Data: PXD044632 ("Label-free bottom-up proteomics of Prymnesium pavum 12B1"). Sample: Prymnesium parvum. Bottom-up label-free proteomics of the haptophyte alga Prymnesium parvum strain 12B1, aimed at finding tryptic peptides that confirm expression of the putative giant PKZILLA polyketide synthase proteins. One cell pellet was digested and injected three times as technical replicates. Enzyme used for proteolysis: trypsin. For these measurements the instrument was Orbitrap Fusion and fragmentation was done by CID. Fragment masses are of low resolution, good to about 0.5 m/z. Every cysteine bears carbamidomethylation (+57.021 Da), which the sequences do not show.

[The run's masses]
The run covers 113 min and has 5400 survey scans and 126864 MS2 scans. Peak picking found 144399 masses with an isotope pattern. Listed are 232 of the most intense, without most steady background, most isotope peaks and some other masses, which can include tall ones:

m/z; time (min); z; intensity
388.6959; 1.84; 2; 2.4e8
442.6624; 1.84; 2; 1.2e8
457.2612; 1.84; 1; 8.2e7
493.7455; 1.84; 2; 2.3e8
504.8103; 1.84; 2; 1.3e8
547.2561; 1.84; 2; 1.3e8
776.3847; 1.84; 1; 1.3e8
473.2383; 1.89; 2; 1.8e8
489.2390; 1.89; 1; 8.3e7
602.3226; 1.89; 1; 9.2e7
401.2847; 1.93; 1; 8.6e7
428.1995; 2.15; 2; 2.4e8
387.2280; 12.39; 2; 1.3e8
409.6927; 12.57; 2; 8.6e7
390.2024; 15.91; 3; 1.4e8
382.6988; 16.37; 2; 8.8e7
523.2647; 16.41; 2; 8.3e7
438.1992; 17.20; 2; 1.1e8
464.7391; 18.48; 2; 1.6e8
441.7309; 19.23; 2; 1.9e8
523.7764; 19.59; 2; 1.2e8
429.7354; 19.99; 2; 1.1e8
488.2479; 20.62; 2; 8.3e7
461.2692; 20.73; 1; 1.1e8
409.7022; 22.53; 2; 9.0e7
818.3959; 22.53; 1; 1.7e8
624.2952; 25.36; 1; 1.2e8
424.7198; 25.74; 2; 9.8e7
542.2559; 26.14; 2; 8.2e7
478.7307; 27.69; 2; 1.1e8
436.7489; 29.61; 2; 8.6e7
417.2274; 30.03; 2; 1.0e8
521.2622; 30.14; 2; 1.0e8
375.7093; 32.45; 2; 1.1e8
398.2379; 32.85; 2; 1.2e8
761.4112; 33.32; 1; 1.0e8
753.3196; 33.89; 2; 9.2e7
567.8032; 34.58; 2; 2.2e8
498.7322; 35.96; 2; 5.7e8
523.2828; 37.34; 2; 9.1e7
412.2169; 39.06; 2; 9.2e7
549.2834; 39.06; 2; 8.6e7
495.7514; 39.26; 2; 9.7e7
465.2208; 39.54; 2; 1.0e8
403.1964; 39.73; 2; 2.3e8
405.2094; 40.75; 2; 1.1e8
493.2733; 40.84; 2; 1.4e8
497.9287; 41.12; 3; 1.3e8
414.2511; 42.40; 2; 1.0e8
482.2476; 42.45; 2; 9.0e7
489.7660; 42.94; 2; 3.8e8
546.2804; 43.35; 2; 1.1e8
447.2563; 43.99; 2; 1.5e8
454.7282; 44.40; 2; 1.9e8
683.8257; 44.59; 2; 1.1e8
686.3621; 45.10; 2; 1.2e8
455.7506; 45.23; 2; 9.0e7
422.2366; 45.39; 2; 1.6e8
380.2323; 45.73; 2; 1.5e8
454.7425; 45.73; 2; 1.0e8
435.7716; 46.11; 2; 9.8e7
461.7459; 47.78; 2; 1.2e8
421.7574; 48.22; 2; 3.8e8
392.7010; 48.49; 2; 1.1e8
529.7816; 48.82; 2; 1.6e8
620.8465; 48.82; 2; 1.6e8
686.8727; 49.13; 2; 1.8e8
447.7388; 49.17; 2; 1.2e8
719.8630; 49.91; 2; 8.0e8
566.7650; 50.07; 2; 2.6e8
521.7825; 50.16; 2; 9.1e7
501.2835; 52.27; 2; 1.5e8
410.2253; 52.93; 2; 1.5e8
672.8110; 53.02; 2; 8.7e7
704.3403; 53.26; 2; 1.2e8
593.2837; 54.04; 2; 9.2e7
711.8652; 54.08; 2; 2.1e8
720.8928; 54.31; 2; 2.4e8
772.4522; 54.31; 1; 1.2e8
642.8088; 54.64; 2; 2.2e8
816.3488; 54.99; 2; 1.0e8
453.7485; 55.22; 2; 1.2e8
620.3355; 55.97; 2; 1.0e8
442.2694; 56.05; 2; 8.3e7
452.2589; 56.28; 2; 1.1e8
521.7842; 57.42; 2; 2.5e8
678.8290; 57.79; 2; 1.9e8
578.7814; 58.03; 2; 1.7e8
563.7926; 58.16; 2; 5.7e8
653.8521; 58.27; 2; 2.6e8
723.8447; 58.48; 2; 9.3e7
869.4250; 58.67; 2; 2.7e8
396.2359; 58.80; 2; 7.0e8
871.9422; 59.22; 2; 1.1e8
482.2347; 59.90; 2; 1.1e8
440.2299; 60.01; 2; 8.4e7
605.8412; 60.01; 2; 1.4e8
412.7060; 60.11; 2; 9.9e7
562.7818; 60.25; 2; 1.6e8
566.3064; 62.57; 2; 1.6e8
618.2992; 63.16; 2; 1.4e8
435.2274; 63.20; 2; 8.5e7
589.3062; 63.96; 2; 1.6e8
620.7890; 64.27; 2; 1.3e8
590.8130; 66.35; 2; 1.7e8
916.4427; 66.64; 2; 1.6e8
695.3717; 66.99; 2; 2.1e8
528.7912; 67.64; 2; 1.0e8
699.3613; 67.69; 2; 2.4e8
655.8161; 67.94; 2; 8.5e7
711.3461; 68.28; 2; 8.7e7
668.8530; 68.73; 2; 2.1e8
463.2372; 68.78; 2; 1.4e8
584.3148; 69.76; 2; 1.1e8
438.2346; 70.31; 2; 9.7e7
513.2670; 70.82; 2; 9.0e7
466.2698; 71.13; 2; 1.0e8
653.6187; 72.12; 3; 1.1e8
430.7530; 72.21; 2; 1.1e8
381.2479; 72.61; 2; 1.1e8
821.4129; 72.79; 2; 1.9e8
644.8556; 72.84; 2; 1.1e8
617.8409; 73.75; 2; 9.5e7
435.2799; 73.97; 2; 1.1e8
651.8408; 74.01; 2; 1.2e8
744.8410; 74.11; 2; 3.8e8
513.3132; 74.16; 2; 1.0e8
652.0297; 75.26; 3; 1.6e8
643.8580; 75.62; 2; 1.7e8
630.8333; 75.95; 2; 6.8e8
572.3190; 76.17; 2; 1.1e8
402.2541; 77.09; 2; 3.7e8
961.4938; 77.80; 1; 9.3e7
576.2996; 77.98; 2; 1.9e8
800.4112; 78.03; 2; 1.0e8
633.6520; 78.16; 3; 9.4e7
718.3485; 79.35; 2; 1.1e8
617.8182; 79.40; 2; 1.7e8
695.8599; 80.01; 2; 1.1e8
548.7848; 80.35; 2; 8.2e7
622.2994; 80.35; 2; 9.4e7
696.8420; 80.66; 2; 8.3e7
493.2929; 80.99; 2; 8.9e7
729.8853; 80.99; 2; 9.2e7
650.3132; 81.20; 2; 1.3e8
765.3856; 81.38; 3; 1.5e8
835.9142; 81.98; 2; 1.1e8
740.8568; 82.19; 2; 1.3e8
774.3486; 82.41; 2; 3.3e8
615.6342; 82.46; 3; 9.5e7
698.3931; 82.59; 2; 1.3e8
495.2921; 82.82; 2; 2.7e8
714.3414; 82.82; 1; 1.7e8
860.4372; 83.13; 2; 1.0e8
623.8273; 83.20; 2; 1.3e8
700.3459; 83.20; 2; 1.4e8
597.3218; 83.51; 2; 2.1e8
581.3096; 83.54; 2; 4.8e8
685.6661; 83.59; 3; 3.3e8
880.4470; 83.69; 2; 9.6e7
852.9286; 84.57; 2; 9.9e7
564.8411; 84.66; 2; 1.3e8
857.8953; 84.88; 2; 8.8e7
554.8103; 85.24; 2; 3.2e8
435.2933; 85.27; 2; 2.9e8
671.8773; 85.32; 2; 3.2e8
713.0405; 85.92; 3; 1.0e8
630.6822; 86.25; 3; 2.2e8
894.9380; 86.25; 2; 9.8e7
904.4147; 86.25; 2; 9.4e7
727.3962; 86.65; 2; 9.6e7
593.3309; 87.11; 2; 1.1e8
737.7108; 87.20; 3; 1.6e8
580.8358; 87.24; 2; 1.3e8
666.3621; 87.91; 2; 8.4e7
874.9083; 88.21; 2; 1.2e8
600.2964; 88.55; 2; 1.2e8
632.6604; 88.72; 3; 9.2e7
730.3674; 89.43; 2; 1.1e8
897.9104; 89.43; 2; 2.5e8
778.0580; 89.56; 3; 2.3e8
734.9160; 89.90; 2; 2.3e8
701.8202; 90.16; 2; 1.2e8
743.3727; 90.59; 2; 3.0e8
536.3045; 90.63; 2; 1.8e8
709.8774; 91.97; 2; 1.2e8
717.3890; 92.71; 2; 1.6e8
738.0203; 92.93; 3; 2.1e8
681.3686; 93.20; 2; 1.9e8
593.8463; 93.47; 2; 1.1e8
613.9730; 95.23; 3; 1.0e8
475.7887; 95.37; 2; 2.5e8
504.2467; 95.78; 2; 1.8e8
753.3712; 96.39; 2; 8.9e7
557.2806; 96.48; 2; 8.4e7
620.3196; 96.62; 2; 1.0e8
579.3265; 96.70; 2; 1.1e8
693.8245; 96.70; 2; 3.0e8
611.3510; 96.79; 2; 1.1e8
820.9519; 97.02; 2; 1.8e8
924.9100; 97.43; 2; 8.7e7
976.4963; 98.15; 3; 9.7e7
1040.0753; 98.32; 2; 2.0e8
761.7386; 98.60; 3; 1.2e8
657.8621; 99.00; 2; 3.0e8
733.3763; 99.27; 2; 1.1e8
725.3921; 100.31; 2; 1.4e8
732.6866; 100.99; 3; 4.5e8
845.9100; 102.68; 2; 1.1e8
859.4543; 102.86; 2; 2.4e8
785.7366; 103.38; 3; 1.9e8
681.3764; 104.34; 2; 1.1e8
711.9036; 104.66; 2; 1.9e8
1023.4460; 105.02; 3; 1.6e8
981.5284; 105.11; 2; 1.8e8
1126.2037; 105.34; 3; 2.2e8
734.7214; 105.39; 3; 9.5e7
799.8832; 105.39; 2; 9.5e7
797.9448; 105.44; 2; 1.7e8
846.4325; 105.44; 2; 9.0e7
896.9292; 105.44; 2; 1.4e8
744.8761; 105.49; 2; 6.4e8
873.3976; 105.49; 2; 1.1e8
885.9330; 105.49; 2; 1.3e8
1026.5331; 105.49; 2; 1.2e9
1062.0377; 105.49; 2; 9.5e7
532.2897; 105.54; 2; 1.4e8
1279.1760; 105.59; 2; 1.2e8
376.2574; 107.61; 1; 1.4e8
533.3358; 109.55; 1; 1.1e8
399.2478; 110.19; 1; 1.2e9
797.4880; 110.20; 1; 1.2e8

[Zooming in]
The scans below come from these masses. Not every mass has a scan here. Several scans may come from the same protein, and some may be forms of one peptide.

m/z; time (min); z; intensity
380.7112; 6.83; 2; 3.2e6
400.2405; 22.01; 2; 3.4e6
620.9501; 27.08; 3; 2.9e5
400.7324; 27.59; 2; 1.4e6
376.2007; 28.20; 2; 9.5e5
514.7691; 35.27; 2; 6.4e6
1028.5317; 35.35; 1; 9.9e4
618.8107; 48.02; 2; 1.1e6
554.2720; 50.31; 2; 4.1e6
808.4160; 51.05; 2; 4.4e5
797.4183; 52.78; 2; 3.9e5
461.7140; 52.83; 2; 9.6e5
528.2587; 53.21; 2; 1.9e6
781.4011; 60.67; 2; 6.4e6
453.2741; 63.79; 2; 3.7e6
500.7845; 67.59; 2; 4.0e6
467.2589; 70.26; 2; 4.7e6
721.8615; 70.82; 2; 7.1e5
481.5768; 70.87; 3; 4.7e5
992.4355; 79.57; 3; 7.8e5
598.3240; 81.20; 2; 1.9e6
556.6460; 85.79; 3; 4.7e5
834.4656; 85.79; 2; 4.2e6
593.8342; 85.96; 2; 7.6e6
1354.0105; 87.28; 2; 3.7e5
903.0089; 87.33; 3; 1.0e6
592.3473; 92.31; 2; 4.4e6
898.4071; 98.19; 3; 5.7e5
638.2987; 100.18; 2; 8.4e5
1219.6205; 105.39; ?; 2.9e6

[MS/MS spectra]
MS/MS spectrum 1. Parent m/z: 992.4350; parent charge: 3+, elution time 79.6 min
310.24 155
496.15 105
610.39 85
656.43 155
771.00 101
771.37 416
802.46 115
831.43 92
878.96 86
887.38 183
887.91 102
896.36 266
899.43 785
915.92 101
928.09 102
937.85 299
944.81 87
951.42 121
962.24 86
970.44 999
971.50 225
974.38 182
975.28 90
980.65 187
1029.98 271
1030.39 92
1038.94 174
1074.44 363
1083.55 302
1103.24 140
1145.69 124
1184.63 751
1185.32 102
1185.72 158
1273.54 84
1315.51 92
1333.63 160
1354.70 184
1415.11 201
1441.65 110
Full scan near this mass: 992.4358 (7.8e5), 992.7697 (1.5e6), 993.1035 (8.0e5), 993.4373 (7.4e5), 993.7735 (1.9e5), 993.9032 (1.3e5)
First choice: GNGHCFGTSGVAQTCSGLTLAQDCSVYK
Confidence: 99%
Protein: DOMON domain-containing protein (AB1Y20_015661, A0AB34K0V8)
Ions assigned: 310.24 [y2]; 656.43 [y5]; 771.37 [y6]; 802.46 [b16-18(2+)]; 831.43 [b8]; 887.38 [b18-18(2+)]; 896.36 [b18(2+)]; 899.43 [y7]; 915.92 [y16(2+)]; 951.42 [y17(2+)]; 970.44 [y8]; 971.50 [y8+i]; 1029.98 [y19(2+) or b21-18(2+)]; 1038.94 [b21(2+)]; 1074.44 [b11]; 1083.55 [y9]; 1103.24 [b22(2+)]; 1184.63 [y10]; 1273.54 [b13]; 1333.63 [b26(2+)]; 1354.70 [y12]; 1415.11 [b27(2+)]; 1441.65 [y13]

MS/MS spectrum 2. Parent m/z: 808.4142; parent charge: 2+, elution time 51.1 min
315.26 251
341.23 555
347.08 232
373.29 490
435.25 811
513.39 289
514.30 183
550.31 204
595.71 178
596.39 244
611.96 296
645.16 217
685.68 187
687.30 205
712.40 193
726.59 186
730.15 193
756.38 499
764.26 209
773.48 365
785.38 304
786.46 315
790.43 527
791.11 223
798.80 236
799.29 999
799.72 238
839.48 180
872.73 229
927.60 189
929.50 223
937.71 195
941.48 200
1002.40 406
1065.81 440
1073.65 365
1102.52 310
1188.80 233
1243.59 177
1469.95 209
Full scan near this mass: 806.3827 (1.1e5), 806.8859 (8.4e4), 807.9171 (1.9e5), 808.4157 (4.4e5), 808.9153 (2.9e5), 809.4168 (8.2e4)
First choice: LNSLDATQQQELQK
Confidence: 99%
Protein: Cilia- and flagella-associated protein 157 (AB1Y20_000097, A0AB34K759)
Ions assigned: 315.26 [b3]; 596.39 [b6-18]; 645.16 [y5]; 773.48 [y6]; 799.29 [parent-18(2+)]; 1002.40 [y8]; 1073.65 [y9]; 1188.80 [y10]; 1469.95 [b13]

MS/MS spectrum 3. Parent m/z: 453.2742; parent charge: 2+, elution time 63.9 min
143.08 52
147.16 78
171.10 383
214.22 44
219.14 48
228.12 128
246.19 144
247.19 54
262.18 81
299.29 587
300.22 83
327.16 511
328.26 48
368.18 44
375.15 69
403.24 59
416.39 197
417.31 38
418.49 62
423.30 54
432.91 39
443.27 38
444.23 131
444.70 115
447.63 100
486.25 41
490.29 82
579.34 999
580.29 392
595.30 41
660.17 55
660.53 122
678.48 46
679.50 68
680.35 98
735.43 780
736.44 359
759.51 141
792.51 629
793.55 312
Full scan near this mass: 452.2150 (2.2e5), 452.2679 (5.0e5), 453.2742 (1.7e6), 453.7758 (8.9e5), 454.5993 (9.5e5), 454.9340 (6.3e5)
First choice: LGGVYGIVK
Confidence: 99%
Protein: Adenylosuccinate synthetase (AB1Y20_022630, A0AB34JGV8)
Ions assigned: 143.08 [a2]; 147.16 [y1]; 171.10 [b2]; 228.12 [b3]; 246.19 [y2]; 327.16 [b4]; 368.18 [y7(2+)]; 416.39 [y4]; 417.31 [y4+i]; 444.23 [parent-18(2+)]; 490.29 [b5]; 579.34 [y5]; 580.29 [y5+i]; 660.53 [b7]; 678.48 [y6]; 735.43 [y7]; 736.44 [y7+i]; 759.51 [b8]; 792.51 [y8]; 793.55 [y8+i]

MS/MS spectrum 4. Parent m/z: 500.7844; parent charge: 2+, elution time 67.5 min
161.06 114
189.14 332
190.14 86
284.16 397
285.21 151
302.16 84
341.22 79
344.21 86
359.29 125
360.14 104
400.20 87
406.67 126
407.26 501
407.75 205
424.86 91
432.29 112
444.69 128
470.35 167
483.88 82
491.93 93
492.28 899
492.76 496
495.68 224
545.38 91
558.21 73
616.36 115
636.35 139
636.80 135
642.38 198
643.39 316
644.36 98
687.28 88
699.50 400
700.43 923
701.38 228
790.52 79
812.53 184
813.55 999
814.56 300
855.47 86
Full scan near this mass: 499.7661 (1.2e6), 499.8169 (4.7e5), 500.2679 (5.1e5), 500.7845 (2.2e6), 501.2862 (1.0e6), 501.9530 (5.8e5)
First choice: TSLGPIGLDK
Confidence: 99%
Protein: T-complex protein 1 subunit alpha (AB1Y20_007329, A0AB34IV01)
Ions assigned: 161.06 [a2]; 189.14 [b2]; 284.16 [b3-18]; 302.16 [b3]; 341.22 [b4-18]; 359.29 [b4]; 432.29 [y4]; 492.28 [parent-18(2+)]; 492.76 [parent-17(2+)]; 545.38 [y5]; 642.38 [y6]; 699.50 [y7]; 812.53 [y8]

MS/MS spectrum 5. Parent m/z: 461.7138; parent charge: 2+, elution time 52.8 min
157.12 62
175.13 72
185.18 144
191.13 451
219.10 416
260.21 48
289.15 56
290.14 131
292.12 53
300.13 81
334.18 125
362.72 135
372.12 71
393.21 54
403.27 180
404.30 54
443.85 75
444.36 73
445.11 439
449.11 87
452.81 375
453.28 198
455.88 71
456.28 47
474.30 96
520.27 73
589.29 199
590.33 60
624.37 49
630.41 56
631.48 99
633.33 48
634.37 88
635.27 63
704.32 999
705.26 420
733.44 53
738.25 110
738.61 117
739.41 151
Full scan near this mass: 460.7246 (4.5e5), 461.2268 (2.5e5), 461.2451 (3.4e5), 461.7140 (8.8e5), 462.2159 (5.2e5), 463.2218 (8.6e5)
First choice: AFDDALDR
Confidence: 99%
Protein: EF-hand domain-containing protein (AB1Y20_004008, A0AB34J8M7)
Ions assigned: 157.12 [y1-18]; 175.13 [y1]; 191.13 [a2]; 219.10 [b2]; 290.14 [y2]; 334.18 [b3]; 403.27 [y3]; 404.30 [y3+i]; 449.11 [b4]; 452.81 [parent-18(2+)]; 456.28 [y4-18]; 474.30 [y4]; 520.27 [b5]; 589.29 [y5]; 590.33 [y5+i]; 633.33 [b6]; 704.32 [y6]; 705.26 [y6+i]

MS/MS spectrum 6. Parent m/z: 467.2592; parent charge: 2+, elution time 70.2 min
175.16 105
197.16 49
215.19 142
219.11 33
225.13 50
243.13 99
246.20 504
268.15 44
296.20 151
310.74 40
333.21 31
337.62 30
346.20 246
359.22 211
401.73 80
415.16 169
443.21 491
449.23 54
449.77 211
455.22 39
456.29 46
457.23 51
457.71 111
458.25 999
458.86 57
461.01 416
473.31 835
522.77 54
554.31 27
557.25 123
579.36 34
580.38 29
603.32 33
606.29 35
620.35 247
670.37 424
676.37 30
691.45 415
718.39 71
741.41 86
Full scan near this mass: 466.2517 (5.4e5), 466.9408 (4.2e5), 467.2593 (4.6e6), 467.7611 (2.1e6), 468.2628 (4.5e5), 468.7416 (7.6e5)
First choice: EIAFNIAR
Confidence: 99%
Protein: T-complex protein 1 subunit alpha (AB1Y20_007329, A0AB34IV01)
Ions assigned: 175.16 [y1]; 215.19 [a2]; 225.13 [b2-18]; 243.13 [b2]; 246.20 [y2]; 296.20 [b3-18]; 310.74 [y5(2+)]; 346.20 [y6(2+)]; 359.22 [y3]; 443.21 [b4-18]; 456.29 [y4-17]; 458.25 [parent-18(2+)]; 473.31 [y4]; 557.25 [b5-18]; 603.32 [y5-17]; 620.35 [y5]; 670.37 [b6-18]; 691.45 [y6]; 741.41 [b7-18]

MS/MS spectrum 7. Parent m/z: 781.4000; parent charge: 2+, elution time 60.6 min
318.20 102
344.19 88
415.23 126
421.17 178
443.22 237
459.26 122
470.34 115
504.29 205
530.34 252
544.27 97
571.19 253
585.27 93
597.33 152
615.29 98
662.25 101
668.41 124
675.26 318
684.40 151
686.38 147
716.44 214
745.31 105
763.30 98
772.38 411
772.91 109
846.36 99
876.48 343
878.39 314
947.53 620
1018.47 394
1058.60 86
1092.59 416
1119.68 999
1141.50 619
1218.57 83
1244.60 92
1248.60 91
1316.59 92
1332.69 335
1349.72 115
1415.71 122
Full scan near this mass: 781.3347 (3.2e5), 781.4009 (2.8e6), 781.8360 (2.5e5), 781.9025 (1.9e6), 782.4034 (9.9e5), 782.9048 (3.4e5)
First choice: TQNVTAACSVANVVK
Confidence: 99%
Protein: T-complex protein 1 subunit alpha (AB1Y20_007329, A0AB34IV01)
Ions assigned: 344.19 [b3]; 415.23 [a4]; 443.22 [b4]; 459.26 [y4]; 530.34 [y5]; 544.27 [b5]; 597.33 [b6-18]; 615.29 [b6]; 668.41 [b7-18]; 686.38 [b7]; 716.44 [y7]; 772.38 [parent-18(2+)]; 846.36 [b8]; 876.48 [y8]; 947.53 [y9]; 1018.47 [y10]; 1119.68 [y11]; 1218.57 [y12]; 1316.59 [b13]; 1332.69 [y13]; 1415.71 [b14]

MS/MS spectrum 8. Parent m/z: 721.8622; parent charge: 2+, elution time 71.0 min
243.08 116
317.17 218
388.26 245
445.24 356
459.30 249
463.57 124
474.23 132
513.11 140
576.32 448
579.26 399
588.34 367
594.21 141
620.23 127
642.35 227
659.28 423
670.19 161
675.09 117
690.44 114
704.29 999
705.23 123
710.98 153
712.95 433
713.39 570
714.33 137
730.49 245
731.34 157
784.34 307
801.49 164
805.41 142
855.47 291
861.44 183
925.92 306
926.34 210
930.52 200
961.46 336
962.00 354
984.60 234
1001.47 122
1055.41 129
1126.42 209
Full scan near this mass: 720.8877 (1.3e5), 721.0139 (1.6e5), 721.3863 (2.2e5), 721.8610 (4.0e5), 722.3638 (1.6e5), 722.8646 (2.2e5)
First choice: VAAAEAEAAAEAAAAR
Confidence: 99%
Protein: Calponin-homology (CH) domain-containing protein (AB1Y20_004904, A0AB34IZJ4)
Ions assigned: 317.17 [y3]; 388.26 [y4]; 459.30 [y5]; 588.34 [y6]; 642.35 [b7]; 659.28 [y7]; 712.95 [parent-18(2+)]; 730.49 [y8]; 784.34 [b9]; 801.49 [y9]; 855.47 [b10]; 930.52 [y10]; 984.60 [b11 or y11-17]; 1001.47 [y11]; 1055.41 [b12]; 1126.42 [b13]

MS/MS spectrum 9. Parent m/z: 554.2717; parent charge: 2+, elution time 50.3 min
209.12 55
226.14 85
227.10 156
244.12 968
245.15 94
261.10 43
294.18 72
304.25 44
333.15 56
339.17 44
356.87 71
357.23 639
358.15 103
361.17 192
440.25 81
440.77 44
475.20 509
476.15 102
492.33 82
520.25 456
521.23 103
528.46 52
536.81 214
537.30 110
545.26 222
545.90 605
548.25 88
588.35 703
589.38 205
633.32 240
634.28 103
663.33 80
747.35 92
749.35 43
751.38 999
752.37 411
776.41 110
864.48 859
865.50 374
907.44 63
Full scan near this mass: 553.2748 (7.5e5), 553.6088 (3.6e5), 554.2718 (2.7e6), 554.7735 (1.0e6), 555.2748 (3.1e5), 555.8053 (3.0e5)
First choice: DQLYLNGER
Confidence: 99%
Protein: T-complex protein 1 subunit alpha (AB1Y20_007329, A0AB34IV01)
Ions assigned: 226.14 [b2-18]; 227.10 [b2-17]; 244.12 [b2]; 304.25 [y2]; 339.17 [b3-18]; 357.23 [b3]; 358.15 [b3+i]; 361.17 [y3]; 475.20 [y4]; 476.15 [y4+i]; 520.25 [b4]; 521.23 [b4+i]; 545.26 [parent-18(2+)]; 588.35 [y5]; 589.38 [y5+i]; 633.32 [b5]; 634.28 [b5+i]; 747.35 [b6]; 751.38 [y6]; 752.37 [y6+i]; 776.41 [a7]; 864.48 [y7]; 865.50 [y7+i]

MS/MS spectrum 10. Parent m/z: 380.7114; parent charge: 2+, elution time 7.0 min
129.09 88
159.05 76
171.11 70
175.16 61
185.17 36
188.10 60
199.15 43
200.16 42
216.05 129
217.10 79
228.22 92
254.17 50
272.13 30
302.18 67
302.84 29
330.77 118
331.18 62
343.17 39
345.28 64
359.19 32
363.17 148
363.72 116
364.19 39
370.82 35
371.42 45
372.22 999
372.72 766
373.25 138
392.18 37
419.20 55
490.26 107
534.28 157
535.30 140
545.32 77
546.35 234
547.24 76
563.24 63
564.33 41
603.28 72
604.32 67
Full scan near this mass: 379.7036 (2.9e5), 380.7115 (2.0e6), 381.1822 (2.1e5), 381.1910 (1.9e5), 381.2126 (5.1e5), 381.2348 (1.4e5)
First choice: none found

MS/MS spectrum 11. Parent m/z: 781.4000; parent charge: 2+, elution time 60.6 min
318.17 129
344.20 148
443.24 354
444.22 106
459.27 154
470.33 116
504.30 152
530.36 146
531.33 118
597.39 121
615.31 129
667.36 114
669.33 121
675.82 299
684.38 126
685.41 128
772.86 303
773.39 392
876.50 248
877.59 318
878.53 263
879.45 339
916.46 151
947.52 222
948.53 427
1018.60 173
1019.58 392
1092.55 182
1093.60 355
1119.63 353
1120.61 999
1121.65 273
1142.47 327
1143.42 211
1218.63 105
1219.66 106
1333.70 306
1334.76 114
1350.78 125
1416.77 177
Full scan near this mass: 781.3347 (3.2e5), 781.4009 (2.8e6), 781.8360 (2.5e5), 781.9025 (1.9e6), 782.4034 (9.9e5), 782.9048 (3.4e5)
The same precursor as scan 7 and at about the same time. The peaks in common include that scan's b6, y4, y5, y8, y9, y10, y11 and y12.
First choice: TQNVTAACSVANVVK
Confidence: 99%
Protein: T-complex protein 1 subunit alpha (AB1Y20_007329, A0AB34IV01)
Ions assigned: 344.20 [b3]; 443.24 [b4]; 444.22 [b4+i]; 459.27 [y4]; 530.36 [y5]; 597.39 [b6-18]; 615.31 [b6]; 669.33 [b7-17]; 772.86 [parent-18(2+)]; 773.39 [parent-17(2+)]; 876.50 [y8]; 916.46 [b9-17]; 947.52 [y9]; 1018.60 [y10]; 1119.63 [y11]; 1218.63 [y12]

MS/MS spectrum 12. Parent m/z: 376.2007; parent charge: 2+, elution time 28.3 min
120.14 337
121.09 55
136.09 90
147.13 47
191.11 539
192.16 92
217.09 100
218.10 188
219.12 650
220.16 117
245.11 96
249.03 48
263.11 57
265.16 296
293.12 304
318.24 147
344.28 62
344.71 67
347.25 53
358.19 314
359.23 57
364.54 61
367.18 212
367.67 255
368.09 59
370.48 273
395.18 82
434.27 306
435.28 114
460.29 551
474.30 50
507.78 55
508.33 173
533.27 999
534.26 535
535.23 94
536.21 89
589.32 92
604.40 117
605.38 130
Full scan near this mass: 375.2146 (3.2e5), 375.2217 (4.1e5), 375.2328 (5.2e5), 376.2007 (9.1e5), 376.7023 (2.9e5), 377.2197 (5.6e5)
First choice: FAVTADK
Confidence: 50%
Also possible: something else (confidence 50%)
Protein: DOMON domain-containing protein (AB1Y20_015661, A0AB34K0V8), if the peptide is right
Ions assigned: 147.13 [y1]; 191.11 [a2]; 219.12 [b2]; 245.11 [y2-17]; 318.24 [b3]; 367.18 [parent-18(2+)]; 434.27 [y4]; 435.28 [y4+i]; 533.27 [y5]; 604.40 [y6]; 605.38 [b6]

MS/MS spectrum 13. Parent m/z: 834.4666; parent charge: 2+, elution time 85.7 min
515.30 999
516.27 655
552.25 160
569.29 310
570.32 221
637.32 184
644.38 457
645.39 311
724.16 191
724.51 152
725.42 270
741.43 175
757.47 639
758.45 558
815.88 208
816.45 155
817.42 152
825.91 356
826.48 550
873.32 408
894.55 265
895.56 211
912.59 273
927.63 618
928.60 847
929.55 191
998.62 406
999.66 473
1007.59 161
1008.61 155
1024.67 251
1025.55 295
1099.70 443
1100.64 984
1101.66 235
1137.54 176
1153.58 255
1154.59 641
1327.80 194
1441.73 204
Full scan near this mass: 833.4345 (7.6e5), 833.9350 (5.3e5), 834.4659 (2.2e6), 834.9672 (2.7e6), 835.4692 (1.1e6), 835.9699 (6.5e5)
First choice: VQNNLTAGIIEPALSK
Confidence: 90%
Protein: T-complex protein 1 subunit alpha (AB1Y20_007329, A0AB34IV01)
Ions assigned: 515.30 [y5]; 552.25 [b5-17]; 569.29 [b5]; 644.38 [y6]; 724.51 [b7-17]; 741.43 [b7]; 757.47 [y7]; 825.91 [parent-18(2+)]; 894.55 [b9-17]; 927.63 [y9]; 998.62 [y10]; 1007.59 [b10-17]; 1024.67 [b10]; 1099.70 [y11]; 1153.58 [b11]

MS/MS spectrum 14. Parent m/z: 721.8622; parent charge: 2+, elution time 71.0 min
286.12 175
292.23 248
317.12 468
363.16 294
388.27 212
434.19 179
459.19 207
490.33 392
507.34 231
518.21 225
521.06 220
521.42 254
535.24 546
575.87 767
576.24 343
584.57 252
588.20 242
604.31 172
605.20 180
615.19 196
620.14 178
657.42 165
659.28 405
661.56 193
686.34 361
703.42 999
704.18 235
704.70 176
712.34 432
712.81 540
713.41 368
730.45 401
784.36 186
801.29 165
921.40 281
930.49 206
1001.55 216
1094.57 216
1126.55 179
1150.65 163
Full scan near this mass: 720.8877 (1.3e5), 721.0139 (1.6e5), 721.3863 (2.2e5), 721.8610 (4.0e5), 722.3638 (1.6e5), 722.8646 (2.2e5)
Same precursor as scan 8 and at about the same time. The peaks in common include that scan's y3, y4, y5, y6, y7, y8, y10 and y11.
First choice: VAAAEAEAAAEAAAAR
Confidence: 99%
Protein: Calponin-homology (CH) domain-containing protein (AB1Y20_004904, A0AB34IZJ4)
Ions assigned: 317.12 [y3]; 388.27 [y4]; 459.19 [y5]; 588.20 [y6]; 659.28 [y7]; 712.81 [parent-18(2+)]; 730.45 [y8]; 784.36 [b9]; 930.49 [y10]; 1001.55 [y11]; 1126.55 [b13]

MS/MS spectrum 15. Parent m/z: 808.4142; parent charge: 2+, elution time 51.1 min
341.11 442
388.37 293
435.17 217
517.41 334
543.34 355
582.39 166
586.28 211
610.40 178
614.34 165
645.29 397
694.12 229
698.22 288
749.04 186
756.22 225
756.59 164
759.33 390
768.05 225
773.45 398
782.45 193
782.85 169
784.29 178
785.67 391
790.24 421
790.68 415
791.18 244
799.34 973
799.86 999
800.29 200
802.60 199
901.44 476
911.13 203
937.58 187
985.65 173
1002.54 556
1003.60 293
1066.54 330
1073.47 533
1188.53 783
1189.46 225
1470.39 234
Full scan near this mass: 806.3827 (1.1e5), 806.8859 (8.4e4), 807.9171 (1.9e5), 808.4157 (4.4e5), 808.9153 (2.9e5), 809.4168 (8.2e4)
The same precursor as scan 2 and at about the same time. Recurring here: scan 2's y5, y6, y8, y9 and y10.
First choice: LNSLDATQQQELQK
Confidence: 99%
Protein: Cilia- and flagella-associated protein 157 (AB1Y20_000097, A0AB34K759)
Ions assigned: 388.37 [y3]; 517.41 [y4]; 543.34 [b5]; 586.28 [a6]; 614.34 [b6]; 645.29 [y5]; 698.22 [b7-17]; 773.45 [y6]; 799.86 [parent-18(2+)]; 901.44 [y7]; 985.65 [y8-17]; 1002.54 [y8]; 1003.60 [y8+i]; 1073.47 [y9]; 1188.53 [y10]; 1189.46 [y10+i]

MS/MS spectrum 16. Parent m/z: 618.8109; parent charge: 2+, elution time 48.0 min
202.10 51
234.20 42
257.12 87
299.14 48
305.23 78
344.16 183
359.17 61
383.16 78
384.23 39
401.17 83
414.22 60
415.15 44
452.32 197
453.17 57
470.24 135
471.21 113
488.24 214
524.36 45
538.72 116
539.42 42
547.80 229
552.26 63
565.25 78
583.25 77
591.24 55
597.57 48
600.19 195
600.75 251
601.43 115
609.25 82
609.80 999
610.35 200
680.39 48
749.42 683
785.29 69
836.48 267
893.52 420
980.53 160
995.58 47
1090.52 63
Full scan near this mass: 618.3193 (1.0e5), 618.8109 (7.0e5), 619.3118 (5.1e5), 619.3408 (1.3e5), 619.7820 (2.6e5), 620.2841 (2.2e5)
First choice: AANSGSPSIFASK
Confidence: 99%
Protein: Calponin-homology (CH) domain-containing protein (AB1Y20_004904, A0AB34IZJ4)
Ions assigned: 234.20 [y2]; 257.12 [b3]; 305.23 [y3]; 344.16 [b4]; 383.16 [b5-18]; 401.17 [b5]; 452.32 [y4]; 453.17 [y4+i]; 470.24 [b6-18]; 488.24 [b6]; 547.80 [y11(2+)]; 565.25 [y5]; 583.25 [y12(2+)]; 609.80 [parent-18(2+)]; 749.42 [y7]; 785.29 [b9]; 836.48 [y8]; 893.52 [y9]; 980.53 [y10]; 1090.52 [b12]

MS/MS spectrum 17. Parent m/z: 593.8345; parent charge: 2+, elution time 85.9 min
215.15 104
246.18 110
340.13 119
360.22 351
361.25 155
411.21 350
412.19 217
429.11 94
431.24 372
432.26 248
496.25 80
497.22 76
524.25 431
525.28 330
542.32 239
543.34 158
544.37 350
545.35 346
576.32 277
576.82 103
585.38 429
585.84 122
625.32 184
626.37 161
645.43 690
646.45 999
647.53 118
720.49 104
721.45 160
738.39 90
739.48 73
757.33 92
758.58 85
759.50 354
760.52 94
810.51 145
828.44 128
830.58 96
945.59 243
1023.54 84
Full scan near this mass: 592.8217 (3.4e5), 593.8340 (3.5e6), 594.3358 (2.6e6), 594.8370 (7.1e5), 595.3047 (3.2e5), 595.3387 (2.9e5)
First choice: ELDALTLANVK
Confidence: 99%
Protein: Adenylosuccinate synthetase (AB1Y20_022630, A0AB34JGV8)
Ions assigned: 215.15 [a2]; 246.18 [y2]; 340.13 [b3-18]; 360.22 [y3]; 411.21 [b4-18]; 429.11 [b4]; 431.24 [y4]; 524.25 [b5-18]; 542.32 [b5]; 544.37 [y5]; 625.32 [b6-18]; 645.43 [y6]; 738.39 [b7-18]; 758.58 [y7]; 1023.54 [b10-17]

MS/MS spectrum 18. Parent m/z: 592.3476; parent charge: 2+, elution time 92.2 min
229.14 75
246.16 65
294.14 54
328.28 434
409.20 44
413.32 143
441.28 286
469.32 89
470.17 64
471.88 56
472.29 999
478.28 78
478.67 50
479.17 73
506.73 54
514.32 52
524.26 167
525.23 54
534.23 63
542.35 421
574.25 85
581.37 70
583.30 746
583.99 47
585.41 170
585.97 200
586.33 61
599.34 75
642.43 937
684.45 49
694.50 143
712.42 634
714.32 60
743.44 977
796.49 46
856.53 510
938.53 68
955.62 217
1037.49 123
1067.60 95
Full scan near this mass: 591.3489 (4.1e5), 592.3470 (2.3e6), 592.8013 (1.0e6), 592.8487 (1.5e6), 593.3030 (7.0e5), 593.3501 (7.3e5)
First choice: LDVLTGLPEVK
Confidence: 99%
Protein: Adenylosuccinate synthetase (AB1Y20_022630, A0AB34JGV8)
Ions assigned: 246.16 [y2]; 328.28 [b3]; 413.32 [a4]; 441.28 [b4]; 469.32 [y9-18(2+)]; 472.29 [y4]; 478.28 [y9(2+)]; 514.32 [a5]; 524.26 [b5-18]; 525.23 [b5-18+i]; 542.35 [b5]; 581.37 [b6-18]; 583.30 [parent-18(2+)]; 585.41 [y5]; 599.34 [b6]; 642.43 [y6]; 684.45 [a7]; 694.50 [b7-18]; 712.42 [b7]; 743.44 [y7]; 856.53 [y8]; 955.62 [y9]; 1037.49 [b10]

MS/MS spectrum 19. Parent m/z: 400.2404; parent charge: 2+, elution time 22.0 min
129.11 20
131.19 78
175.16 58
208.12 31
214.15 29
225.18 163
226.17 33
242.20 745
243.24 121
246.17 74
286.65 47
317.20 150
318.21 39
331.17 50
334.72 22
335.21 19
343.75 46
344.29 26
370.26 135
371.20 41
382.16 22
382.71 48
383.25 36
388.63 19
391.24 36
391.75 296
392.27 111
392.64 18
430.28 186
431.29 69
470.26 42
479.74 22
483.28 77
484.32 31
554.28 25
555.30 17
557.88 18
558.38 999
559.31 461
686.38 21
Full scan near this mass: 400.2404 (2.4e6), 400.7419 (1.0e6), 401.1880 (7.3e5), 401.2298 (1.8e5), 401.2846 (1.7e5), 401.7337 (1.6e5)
First choice: unidentified

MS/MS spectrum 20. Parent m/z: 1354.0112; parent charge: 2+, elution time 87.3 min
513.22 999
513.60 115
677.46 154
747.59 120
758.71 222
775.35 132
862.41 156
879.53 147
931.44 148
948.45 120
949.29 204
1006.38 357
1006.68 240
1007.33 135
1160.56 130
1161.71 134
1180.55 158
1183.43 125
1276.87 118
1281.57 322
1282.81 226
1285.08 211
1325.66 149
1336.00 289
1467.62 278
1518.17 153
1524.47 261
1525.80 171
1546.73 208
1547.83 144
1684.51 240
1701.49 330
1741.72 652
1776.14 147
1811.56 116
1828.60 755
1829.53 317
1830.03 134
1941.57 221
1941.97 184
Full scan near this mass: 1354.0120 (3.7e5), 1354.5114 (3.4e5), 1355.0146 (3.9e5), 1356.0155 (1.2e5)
First choice: ACSDCTALSGCGWCDGSSFDPSGPR
Confidence: 99%
Protein: DOMON domain-containing protein (AB1Y20_015661, A0AB34K0V8)
Ions assigned: 513.22 [y5]; 775.35 [y7]; 862.41 [y8]; 931.44 [y9-18]; 948.45 [b9-18]; 949.29 [y9]; 1006.38 [y10]; 1183.43 [b11]; 1281.57 [y12]; 1467.62 [y13]; 1524.47 [y14]; 1684.51 [y15]; 1701.49 [b15]; 1741.72 [y16]; 1811.56 [y17-17]; 1828.60 [y17]; 1829.53 [y17+i]; 1941.57 [y18]

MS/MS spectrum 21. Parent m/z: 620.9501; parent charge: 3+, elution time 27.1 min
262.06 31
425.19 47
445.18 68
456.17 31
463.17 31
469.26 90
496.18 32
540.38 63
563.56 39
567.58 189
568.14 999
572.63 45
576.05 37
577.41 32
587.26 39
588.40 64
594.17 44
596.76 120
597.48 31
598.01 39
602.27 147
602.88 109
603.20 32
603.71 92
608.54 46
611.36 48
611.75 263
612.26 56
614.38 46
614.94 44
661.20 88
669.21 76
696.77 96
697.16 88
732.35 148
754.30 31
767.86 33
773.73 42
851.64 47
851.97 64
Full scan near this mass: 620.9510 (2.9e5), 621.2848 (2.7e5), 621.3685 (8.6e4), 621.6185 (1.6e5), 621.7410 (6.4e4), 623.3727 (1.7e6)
First choice: ASPAAAAEPQPDAHGGEER
Confidence: 90%
Protein: Poly [ADP-ribose] polymerase (AB1Y20_022488, A0AB34JJ01)
Ions assigned: 469.26 [b6]; 540.38 [b7]; 568.14 [y17(3+)]; 596.76 [y11(2+)]; 661.20 [y12(2+)]; 669.21 [b8]; 696.77 [y13(2+)]; 732.35 [y14(2+)]; 767.86 [y15(2+)]; 851.97 [y17(2+)]

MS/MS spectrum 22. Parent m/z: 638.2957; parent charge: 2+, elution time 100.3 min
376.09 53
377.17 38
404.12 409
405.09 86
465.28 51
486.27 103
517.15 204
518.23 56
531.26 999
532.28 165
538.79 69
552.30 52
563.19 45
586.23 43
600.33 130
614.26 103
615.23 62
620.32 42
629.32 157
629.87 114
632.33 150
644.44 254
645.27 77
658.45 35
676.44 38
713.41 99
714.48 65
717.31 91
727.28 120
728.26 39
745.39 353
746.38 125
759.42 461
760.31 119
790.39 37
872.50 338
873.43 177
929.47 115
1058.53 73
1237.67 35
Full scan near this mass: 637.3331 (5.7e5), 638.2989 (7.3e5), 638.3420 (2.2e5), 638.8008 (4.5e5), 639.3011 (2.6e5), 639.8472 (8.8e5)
First choice: CGWLDIPQMR
Confidence: 99%
Protein: Adenylosuccinate synthetase (AB1Y20_022630, A0AB34JGV8)
Ions assigned: 376.09 [a3]; 404.12 [b3]; 405.09 [b3+i]; 517.15 [b4]; 518.23 [b4+i]; 531.26 [y4]; 532.28 [y4+i]; 614.26 [b5-18]; 629.32 [parent-18(2+)]; 632.33 [b5]; 644.44 [y5]; 645.27 [y5+i]; 727.28 [b6-18]; 728.26 [b6-18+i]; 745.39 [b6]; 746.38 [b6+i]; 759.42 [y6]; 760.31 [y6+i]; 872.50 [y7]; 873.43 [y7+i]; 1058.53 [y8]

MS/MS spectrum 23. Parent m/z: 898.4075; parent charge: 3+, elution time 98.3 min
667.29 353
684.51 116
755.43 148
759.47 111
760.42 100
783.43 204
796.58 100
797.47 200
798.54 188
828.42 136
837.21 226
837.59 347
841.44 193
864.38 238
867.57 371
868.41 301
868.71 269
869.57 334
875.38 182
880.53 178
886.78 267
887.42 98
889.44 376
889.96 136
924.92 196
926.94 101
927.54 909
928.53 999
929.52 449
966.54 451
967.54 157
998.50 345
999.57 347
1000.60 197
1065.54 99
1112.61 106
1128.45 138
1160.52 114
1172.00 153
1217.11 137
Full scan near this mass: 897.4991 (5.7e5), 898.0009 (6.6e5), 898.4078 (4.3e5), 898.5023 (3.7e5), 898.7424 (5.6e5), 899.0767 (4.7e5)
First choice: FSSYGDALGNNSSAEQVEGIDYLEK
Confidence: 60%
Also possible: something else (confidence 40%)
Protein: EF-hand domain-containing protein (AB1Y20_004008, A0AB34J8M7), if the peptide is right
Ions assigned: 667.29 [y5]; 837.59 [y7]; 841.44 [b8 or y15(2+)]; 864.38 [b17(2+)]; 880.53 [b9-18]; 926.94 [y17(2+)]; 966.54 [y8]; 967.54 [y8+i]; 1065.54 [y9]

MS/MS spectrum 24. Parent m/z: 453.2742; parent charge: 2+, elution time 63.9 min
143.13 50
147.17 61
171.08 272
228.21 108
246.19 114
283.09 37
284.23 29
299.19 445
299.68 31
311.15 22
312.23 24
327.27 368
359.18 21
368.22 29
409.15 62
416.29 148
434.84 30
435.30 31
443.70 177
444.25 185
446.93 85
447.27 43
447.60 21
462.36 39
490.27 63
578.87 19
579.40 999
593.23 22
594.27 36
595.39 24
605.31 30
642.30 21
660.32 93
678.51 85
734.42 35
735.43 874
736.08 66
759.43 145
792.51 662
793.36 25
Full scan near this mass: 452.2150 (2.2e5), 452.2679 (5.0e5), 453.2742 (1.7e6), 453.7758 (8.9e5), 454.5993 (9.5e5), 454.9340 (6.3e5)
The same precursor as scan 3 and at about the same time. Recurring here: that scan's y1, y2, y4, y5, y6, y7, y7(2+) and y8.
First choice: LGGVYGIVK
Confidence: 99%
Protein: Adenylosuccinate synthetase (AB1Y20_022630, A0AB34JGV8)
Ions assigned: 143.13 [a2]; 147.17 [y1]; 171.08 [b2]; 228.21 [b3 or y2-18]; 246.19 [y2]; 299.19 [a4]; 327.27 [b4]; 359.18 [y3]; 368.22 [y7(2+)]; 416.29 [y4]; 444.25 [parent-18(2+)]; 462.36 [a5]; 490.27 [b5]; 579.40 [y5]; 642.30 [b7-18]; 660.32 [b7]; 678.51 [y6]; 735.43 [y7]; 759.43 [b8]; 792.51 [y8]; 793.36 [y8+i]

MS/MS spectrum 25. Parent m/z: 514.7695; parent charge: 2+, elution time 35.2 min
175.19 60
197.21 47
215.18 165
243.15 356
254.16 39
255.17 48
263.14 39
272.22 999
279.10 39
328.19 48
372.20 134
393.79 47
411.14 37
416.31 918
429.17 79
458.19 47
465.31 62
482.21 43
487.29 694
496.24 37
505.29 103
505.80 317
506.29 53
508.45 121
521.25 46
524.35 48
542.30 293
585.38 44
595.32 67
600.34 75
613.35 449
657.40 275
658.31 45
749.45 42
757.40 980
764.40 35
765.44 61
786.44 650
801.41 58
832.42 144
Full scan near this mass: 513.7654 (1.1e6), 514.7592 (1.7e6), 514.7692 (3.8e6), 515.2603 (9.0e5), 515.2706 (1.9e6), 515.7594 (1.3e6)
First choice: IEEGLAPSGR
Confidence: 99%
Protein: Adenylosuccinate synthetase (AB1Y20_022630, A0AB34JGV8)
Ions assigned: 175.19 [y1]; 215.18 [a2 or y2-17]; 243.15 [b2]; 372.20 [b3]; 393.79 [y8(2+)]; 411.14 [b4-18]; 416.31 [y4]; 429.17 [b4]; 487.29 [y5]; 505.80 [parent-18(2+)]; 524.35 [b5-18]; 542.30 [b5]; 585.38 [a6]; 595.32 [b6-18]; 600.34 [y6]; 613.35 [b6]; 657.40 [y7]; 658.31 [y7+i]; 786.44 [y8]

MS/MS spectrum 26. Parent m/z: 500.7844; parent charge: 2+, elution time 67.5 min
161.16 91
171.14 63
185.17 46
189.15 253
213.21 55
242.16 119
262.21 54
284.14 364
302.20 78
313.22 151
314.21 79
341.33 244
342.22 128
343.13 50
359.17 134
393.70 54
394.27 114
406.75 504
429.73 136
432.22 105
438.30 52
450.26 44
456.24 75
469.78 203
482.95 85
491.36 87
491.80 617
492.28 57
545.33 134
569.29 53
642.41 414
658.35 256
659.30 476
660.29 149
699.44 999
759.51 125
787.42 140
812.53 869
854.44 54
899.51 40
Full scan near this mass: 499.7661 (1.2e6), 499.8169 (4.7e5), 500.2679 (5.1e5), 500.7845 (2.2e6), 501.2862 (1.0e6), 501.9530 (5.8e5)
The same precursor as scan 4 and at about the same time. The peaks in common include scan 4's b2, b3, b4, y4, y5, y6, y7 and y8.
First choice: TSLGPIGLDK
Confidence: 99%
Protein: T-complex protein 1 subunit alpha (AB1Y20_007329, A0AB34IV01)
Ions assigned: 161.16 [a2]; 171.14 [b2-18]; 189.15 [b2]; 262.21 [y2]; 284.14 [b3-18]; 302.20 [b3]; 341.33 [y7-18(2+) or b4-18]; 359.17 [b4]; 406.75 [y8(2+)]; 432.22 [y4]; 438.30 [b5-18]; 450.26 [y9(2+)]; 456.24 [b5]; 491.80 [parent-18(2+)]; 545.33 [y5]; 569.29 [b6]; 642.41 [y6]; 699.44 [y7]; 812.53 [y8]; 854.44 [b9]; 899.51 [y9]

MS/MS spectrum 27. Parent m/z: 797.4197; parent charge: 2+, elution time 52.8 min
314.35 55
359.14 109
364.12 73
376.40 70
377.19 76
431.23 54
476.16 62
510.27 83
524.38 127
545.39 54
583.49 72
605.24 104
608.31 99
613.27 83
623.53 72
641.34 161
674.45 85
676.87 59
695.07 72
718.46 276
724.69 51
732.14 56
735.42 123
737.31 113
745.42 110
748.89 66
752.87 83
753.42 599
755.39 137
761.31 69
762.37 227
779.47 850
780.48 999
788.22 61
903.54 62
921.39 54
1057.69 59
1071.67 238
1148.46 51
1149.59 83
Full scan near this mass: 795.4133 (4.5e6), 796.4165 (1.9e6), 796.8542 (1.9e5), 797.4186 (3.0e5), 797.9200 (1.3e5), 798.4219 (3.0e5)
First choice: LRGELAACRAHSPR
Confidence: 55%
Also possible: something else (confidence 45%)
Protein: Hexosyltransferase (AB1Y20_000124, A0AB34K919), if the peptide is right
Ions assigned: 359.14 [y3]; 623.53 [b6-17]

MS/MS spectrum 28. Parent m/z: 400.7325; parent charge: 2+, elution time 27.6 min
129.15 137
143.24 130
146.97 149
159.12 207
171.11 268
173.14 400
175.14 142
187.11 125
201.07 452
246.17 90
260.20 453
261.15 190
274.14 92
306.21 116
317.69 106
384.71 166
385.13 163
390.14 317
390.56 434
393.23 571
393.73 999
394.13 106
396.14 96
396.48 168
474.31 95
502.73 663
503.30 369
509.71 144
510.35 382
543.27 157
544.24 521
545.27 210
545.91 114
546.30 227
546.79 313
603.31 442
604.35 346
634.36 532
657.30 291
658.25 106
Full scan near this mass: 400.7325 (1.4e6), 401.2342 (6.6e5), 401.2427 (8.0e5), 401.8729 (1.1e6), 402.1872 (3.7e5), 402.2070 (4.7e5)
First choice: no reliable match

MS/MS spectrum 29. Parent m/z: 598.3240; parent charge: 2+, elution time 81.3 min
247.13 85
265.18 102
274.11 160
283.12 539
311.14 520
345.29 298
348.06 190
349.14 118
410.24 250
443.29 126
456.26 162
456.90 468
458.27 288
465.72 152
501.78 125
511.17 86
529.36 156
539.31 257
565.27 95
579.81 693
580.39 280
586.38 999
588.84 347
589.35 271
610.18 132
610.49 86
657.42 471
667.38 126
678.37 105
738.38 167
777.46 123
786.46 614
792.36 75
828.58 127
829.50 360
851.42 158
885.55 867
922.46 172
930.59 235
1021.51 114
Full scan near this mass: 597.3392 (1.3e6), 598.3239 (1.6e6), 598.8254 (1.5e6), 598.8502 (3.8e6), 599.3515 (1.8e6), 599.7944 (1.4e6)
First choice: YFVEAGALAVR
Confidence: 99%
Protein: T-complex protein 1 subunit alpha (AB1Y20_007329, A0AB34IV01)
Ions assigned: 265.18 [y5(2+)]; 274.11 [y2]; 283.12 [a2]; 311.14 [b2]; 345.29 [y3]; 410.24 [b3]; 443.29 [y9(2+)]; 458.27 [y4]; 511.17 [a4]; 529.36 [y5]; 539.31 [b4]; 586.38 [y6]; 588.84 [parent-18(2+)]; 610.18 [b5]; 657.42 [y7]; 667.38 [b6]; 738.38 [b7]; 786.46 [y8]; 851.42 [b8]; 885.55 [y9]; 922.46 [b9]; 1021.51 [b10]

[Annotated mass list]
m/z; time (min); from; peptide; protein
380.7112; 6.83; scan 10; unknown; -
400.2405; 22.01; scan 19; unknown; -
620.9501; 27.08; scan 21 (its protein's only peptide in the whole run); ASPAAAAEPQPDAHGGEER; Poly [ADP-ribose] polymerase (A0AB34JJ01) (rests on one peptide)
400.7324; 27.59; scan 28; unknown; -
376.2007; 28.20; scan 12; FAVTADK (uncertain); DOMON domain-containing protein (A0AB34K0V8), if the peptide is right
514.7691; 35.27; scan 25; IEEGLAPSGR; Adenylosuccinate synthetase (A0AB34JGV8)
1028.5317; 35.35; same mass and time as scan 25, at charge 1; IEEGLAPSGR; Adenylosuccinate synthetase (A0AB34JGV8)
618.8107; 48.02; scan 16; AANSGSPSIFASK; Calponin-homology (CH) domain-containing protein (A0AB34IZJ4)
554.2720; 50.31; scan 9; DQLYLNGER; T-complex protein 1 subunit alpha (A0AB34IV01)
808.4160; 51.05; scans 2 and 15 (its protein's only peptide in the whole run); LNSLDATQQQELQK; Cilia- and flagella-associated protein 157 (A0AB34K759) (rests on one peptide)
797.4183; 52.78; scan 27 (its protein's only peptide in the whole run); LRGELAACRAHSPR (uncertain); Hexosyltransferase (A0AB34K919), if the peptide is right (rests on one peptide)
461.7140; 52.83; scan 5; AFDDALDR; EF-hand domain-containing protein (A0AB34J8M7)
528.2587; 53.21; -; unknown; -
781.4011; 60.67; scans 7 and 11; TQNVTAACSVANVVK; T-complex protein 1 subunit alpha (A0AB34IV01)
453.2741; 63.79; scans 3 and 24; LGGVYGIVK; Adenylosuccinate synthetase (A0AB34JGV8)
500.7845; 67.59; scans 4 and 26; TSLGPIGLDK; T-complex protein 1 subunit alpha (A0AB34IV01)
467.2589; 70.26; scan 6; EIAFNIAR; T-complex protein 1 subunit alpha (A0AB34IV01)
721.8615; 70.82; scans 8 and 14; VAAAEAEAAAEAAAAR; Calponin-homology (CH) domain-containing protein (A0AB34IZJ4)
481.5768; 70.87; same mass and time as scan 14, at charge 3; VAAAEAEAAAEAAAAR; Calponin-homology (CH) domain-containing protein (A0AB34IZJ4)
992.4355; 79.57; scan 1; GNGHCFGTSGVAQTCSGLTLAQDCSVYK; DOMON domain-containing protein (A0AB34K0V8)
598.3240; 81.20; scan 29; YFVEAGALAVR; T-complex protein 1 subunit alpha (A0AB34IV01)
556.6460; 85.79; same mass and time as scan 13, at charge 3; VQNNLTAGIIEPALSK; T-complex protein 1 subunit alpha (A0AB34IV01)
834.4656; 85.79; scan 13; VQNNLTAGIIEPALSK; T-complex protein 1 subunit alpha (A0AB34IV01)
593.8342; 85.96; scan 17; ELDALTLANVK; Adenylosuccinate synthetase (A0AB34JGV8)
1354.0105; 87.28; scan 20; ACSDCTALSGCGWCDGSSFDPSGPR; DOMON domain-containing protein (A0AB34K0V8)
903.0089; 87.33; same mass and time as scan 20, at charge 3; ACSDCTALSGCGWCDGSSFDPSGPR; DOMON domain-containing protein (A0AB34K0V8)
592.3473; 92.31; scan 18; LDVLTGLPEVK; Adenylosuccinate synthetase (A0AB34JGV8)
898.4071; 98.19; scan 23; FSSYGDALGNNSSAEQVEGIDYLEK (uncertain); EF-hand domain-containing protein (A0AB34J8M7), if the peptide is right
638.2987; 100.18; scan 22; CGWLDIPQMR; Adenylosuccinate synthetase (A0AB34JGV8)
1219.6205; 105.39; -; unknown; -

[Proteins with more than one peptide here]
- Scans 1 and 20: 2 peptides of DOMON domain-containing protein (AB1Y20_015661, A0AB34K0V8). These scans cover residues 30-54 and 255-282 of its 501 residues. Scan 12 may belong here too.
- Scans 3, 17, 18, 22, 24 and 25: 5 peptides of Adenylosuccinate synthetase (AB1Y20_022630, A0AB34JGV8). These scans cover residues 52-61, 141-151, 314-322, 362-371 and 387-397 of its 479 residues.
- Scans 4, 6, 7, 9, 11, 13, 26 and 29: 6 peptides of T-complex protein 1 subunit alpha (AB1Y20_007329, A0AB34IV01). These scans cover residues 6-14, 22-46, 149-156, 303-313 and 499-514 of its 548 residues.
- Scans 8, 14 and 16: 2 peptides of Calponin-homology (CH) domain-containing protein (AB1Y20_004904, A0AB34IZJ4). These scans cover residues 202-214 and 708-723 of its 933 residues.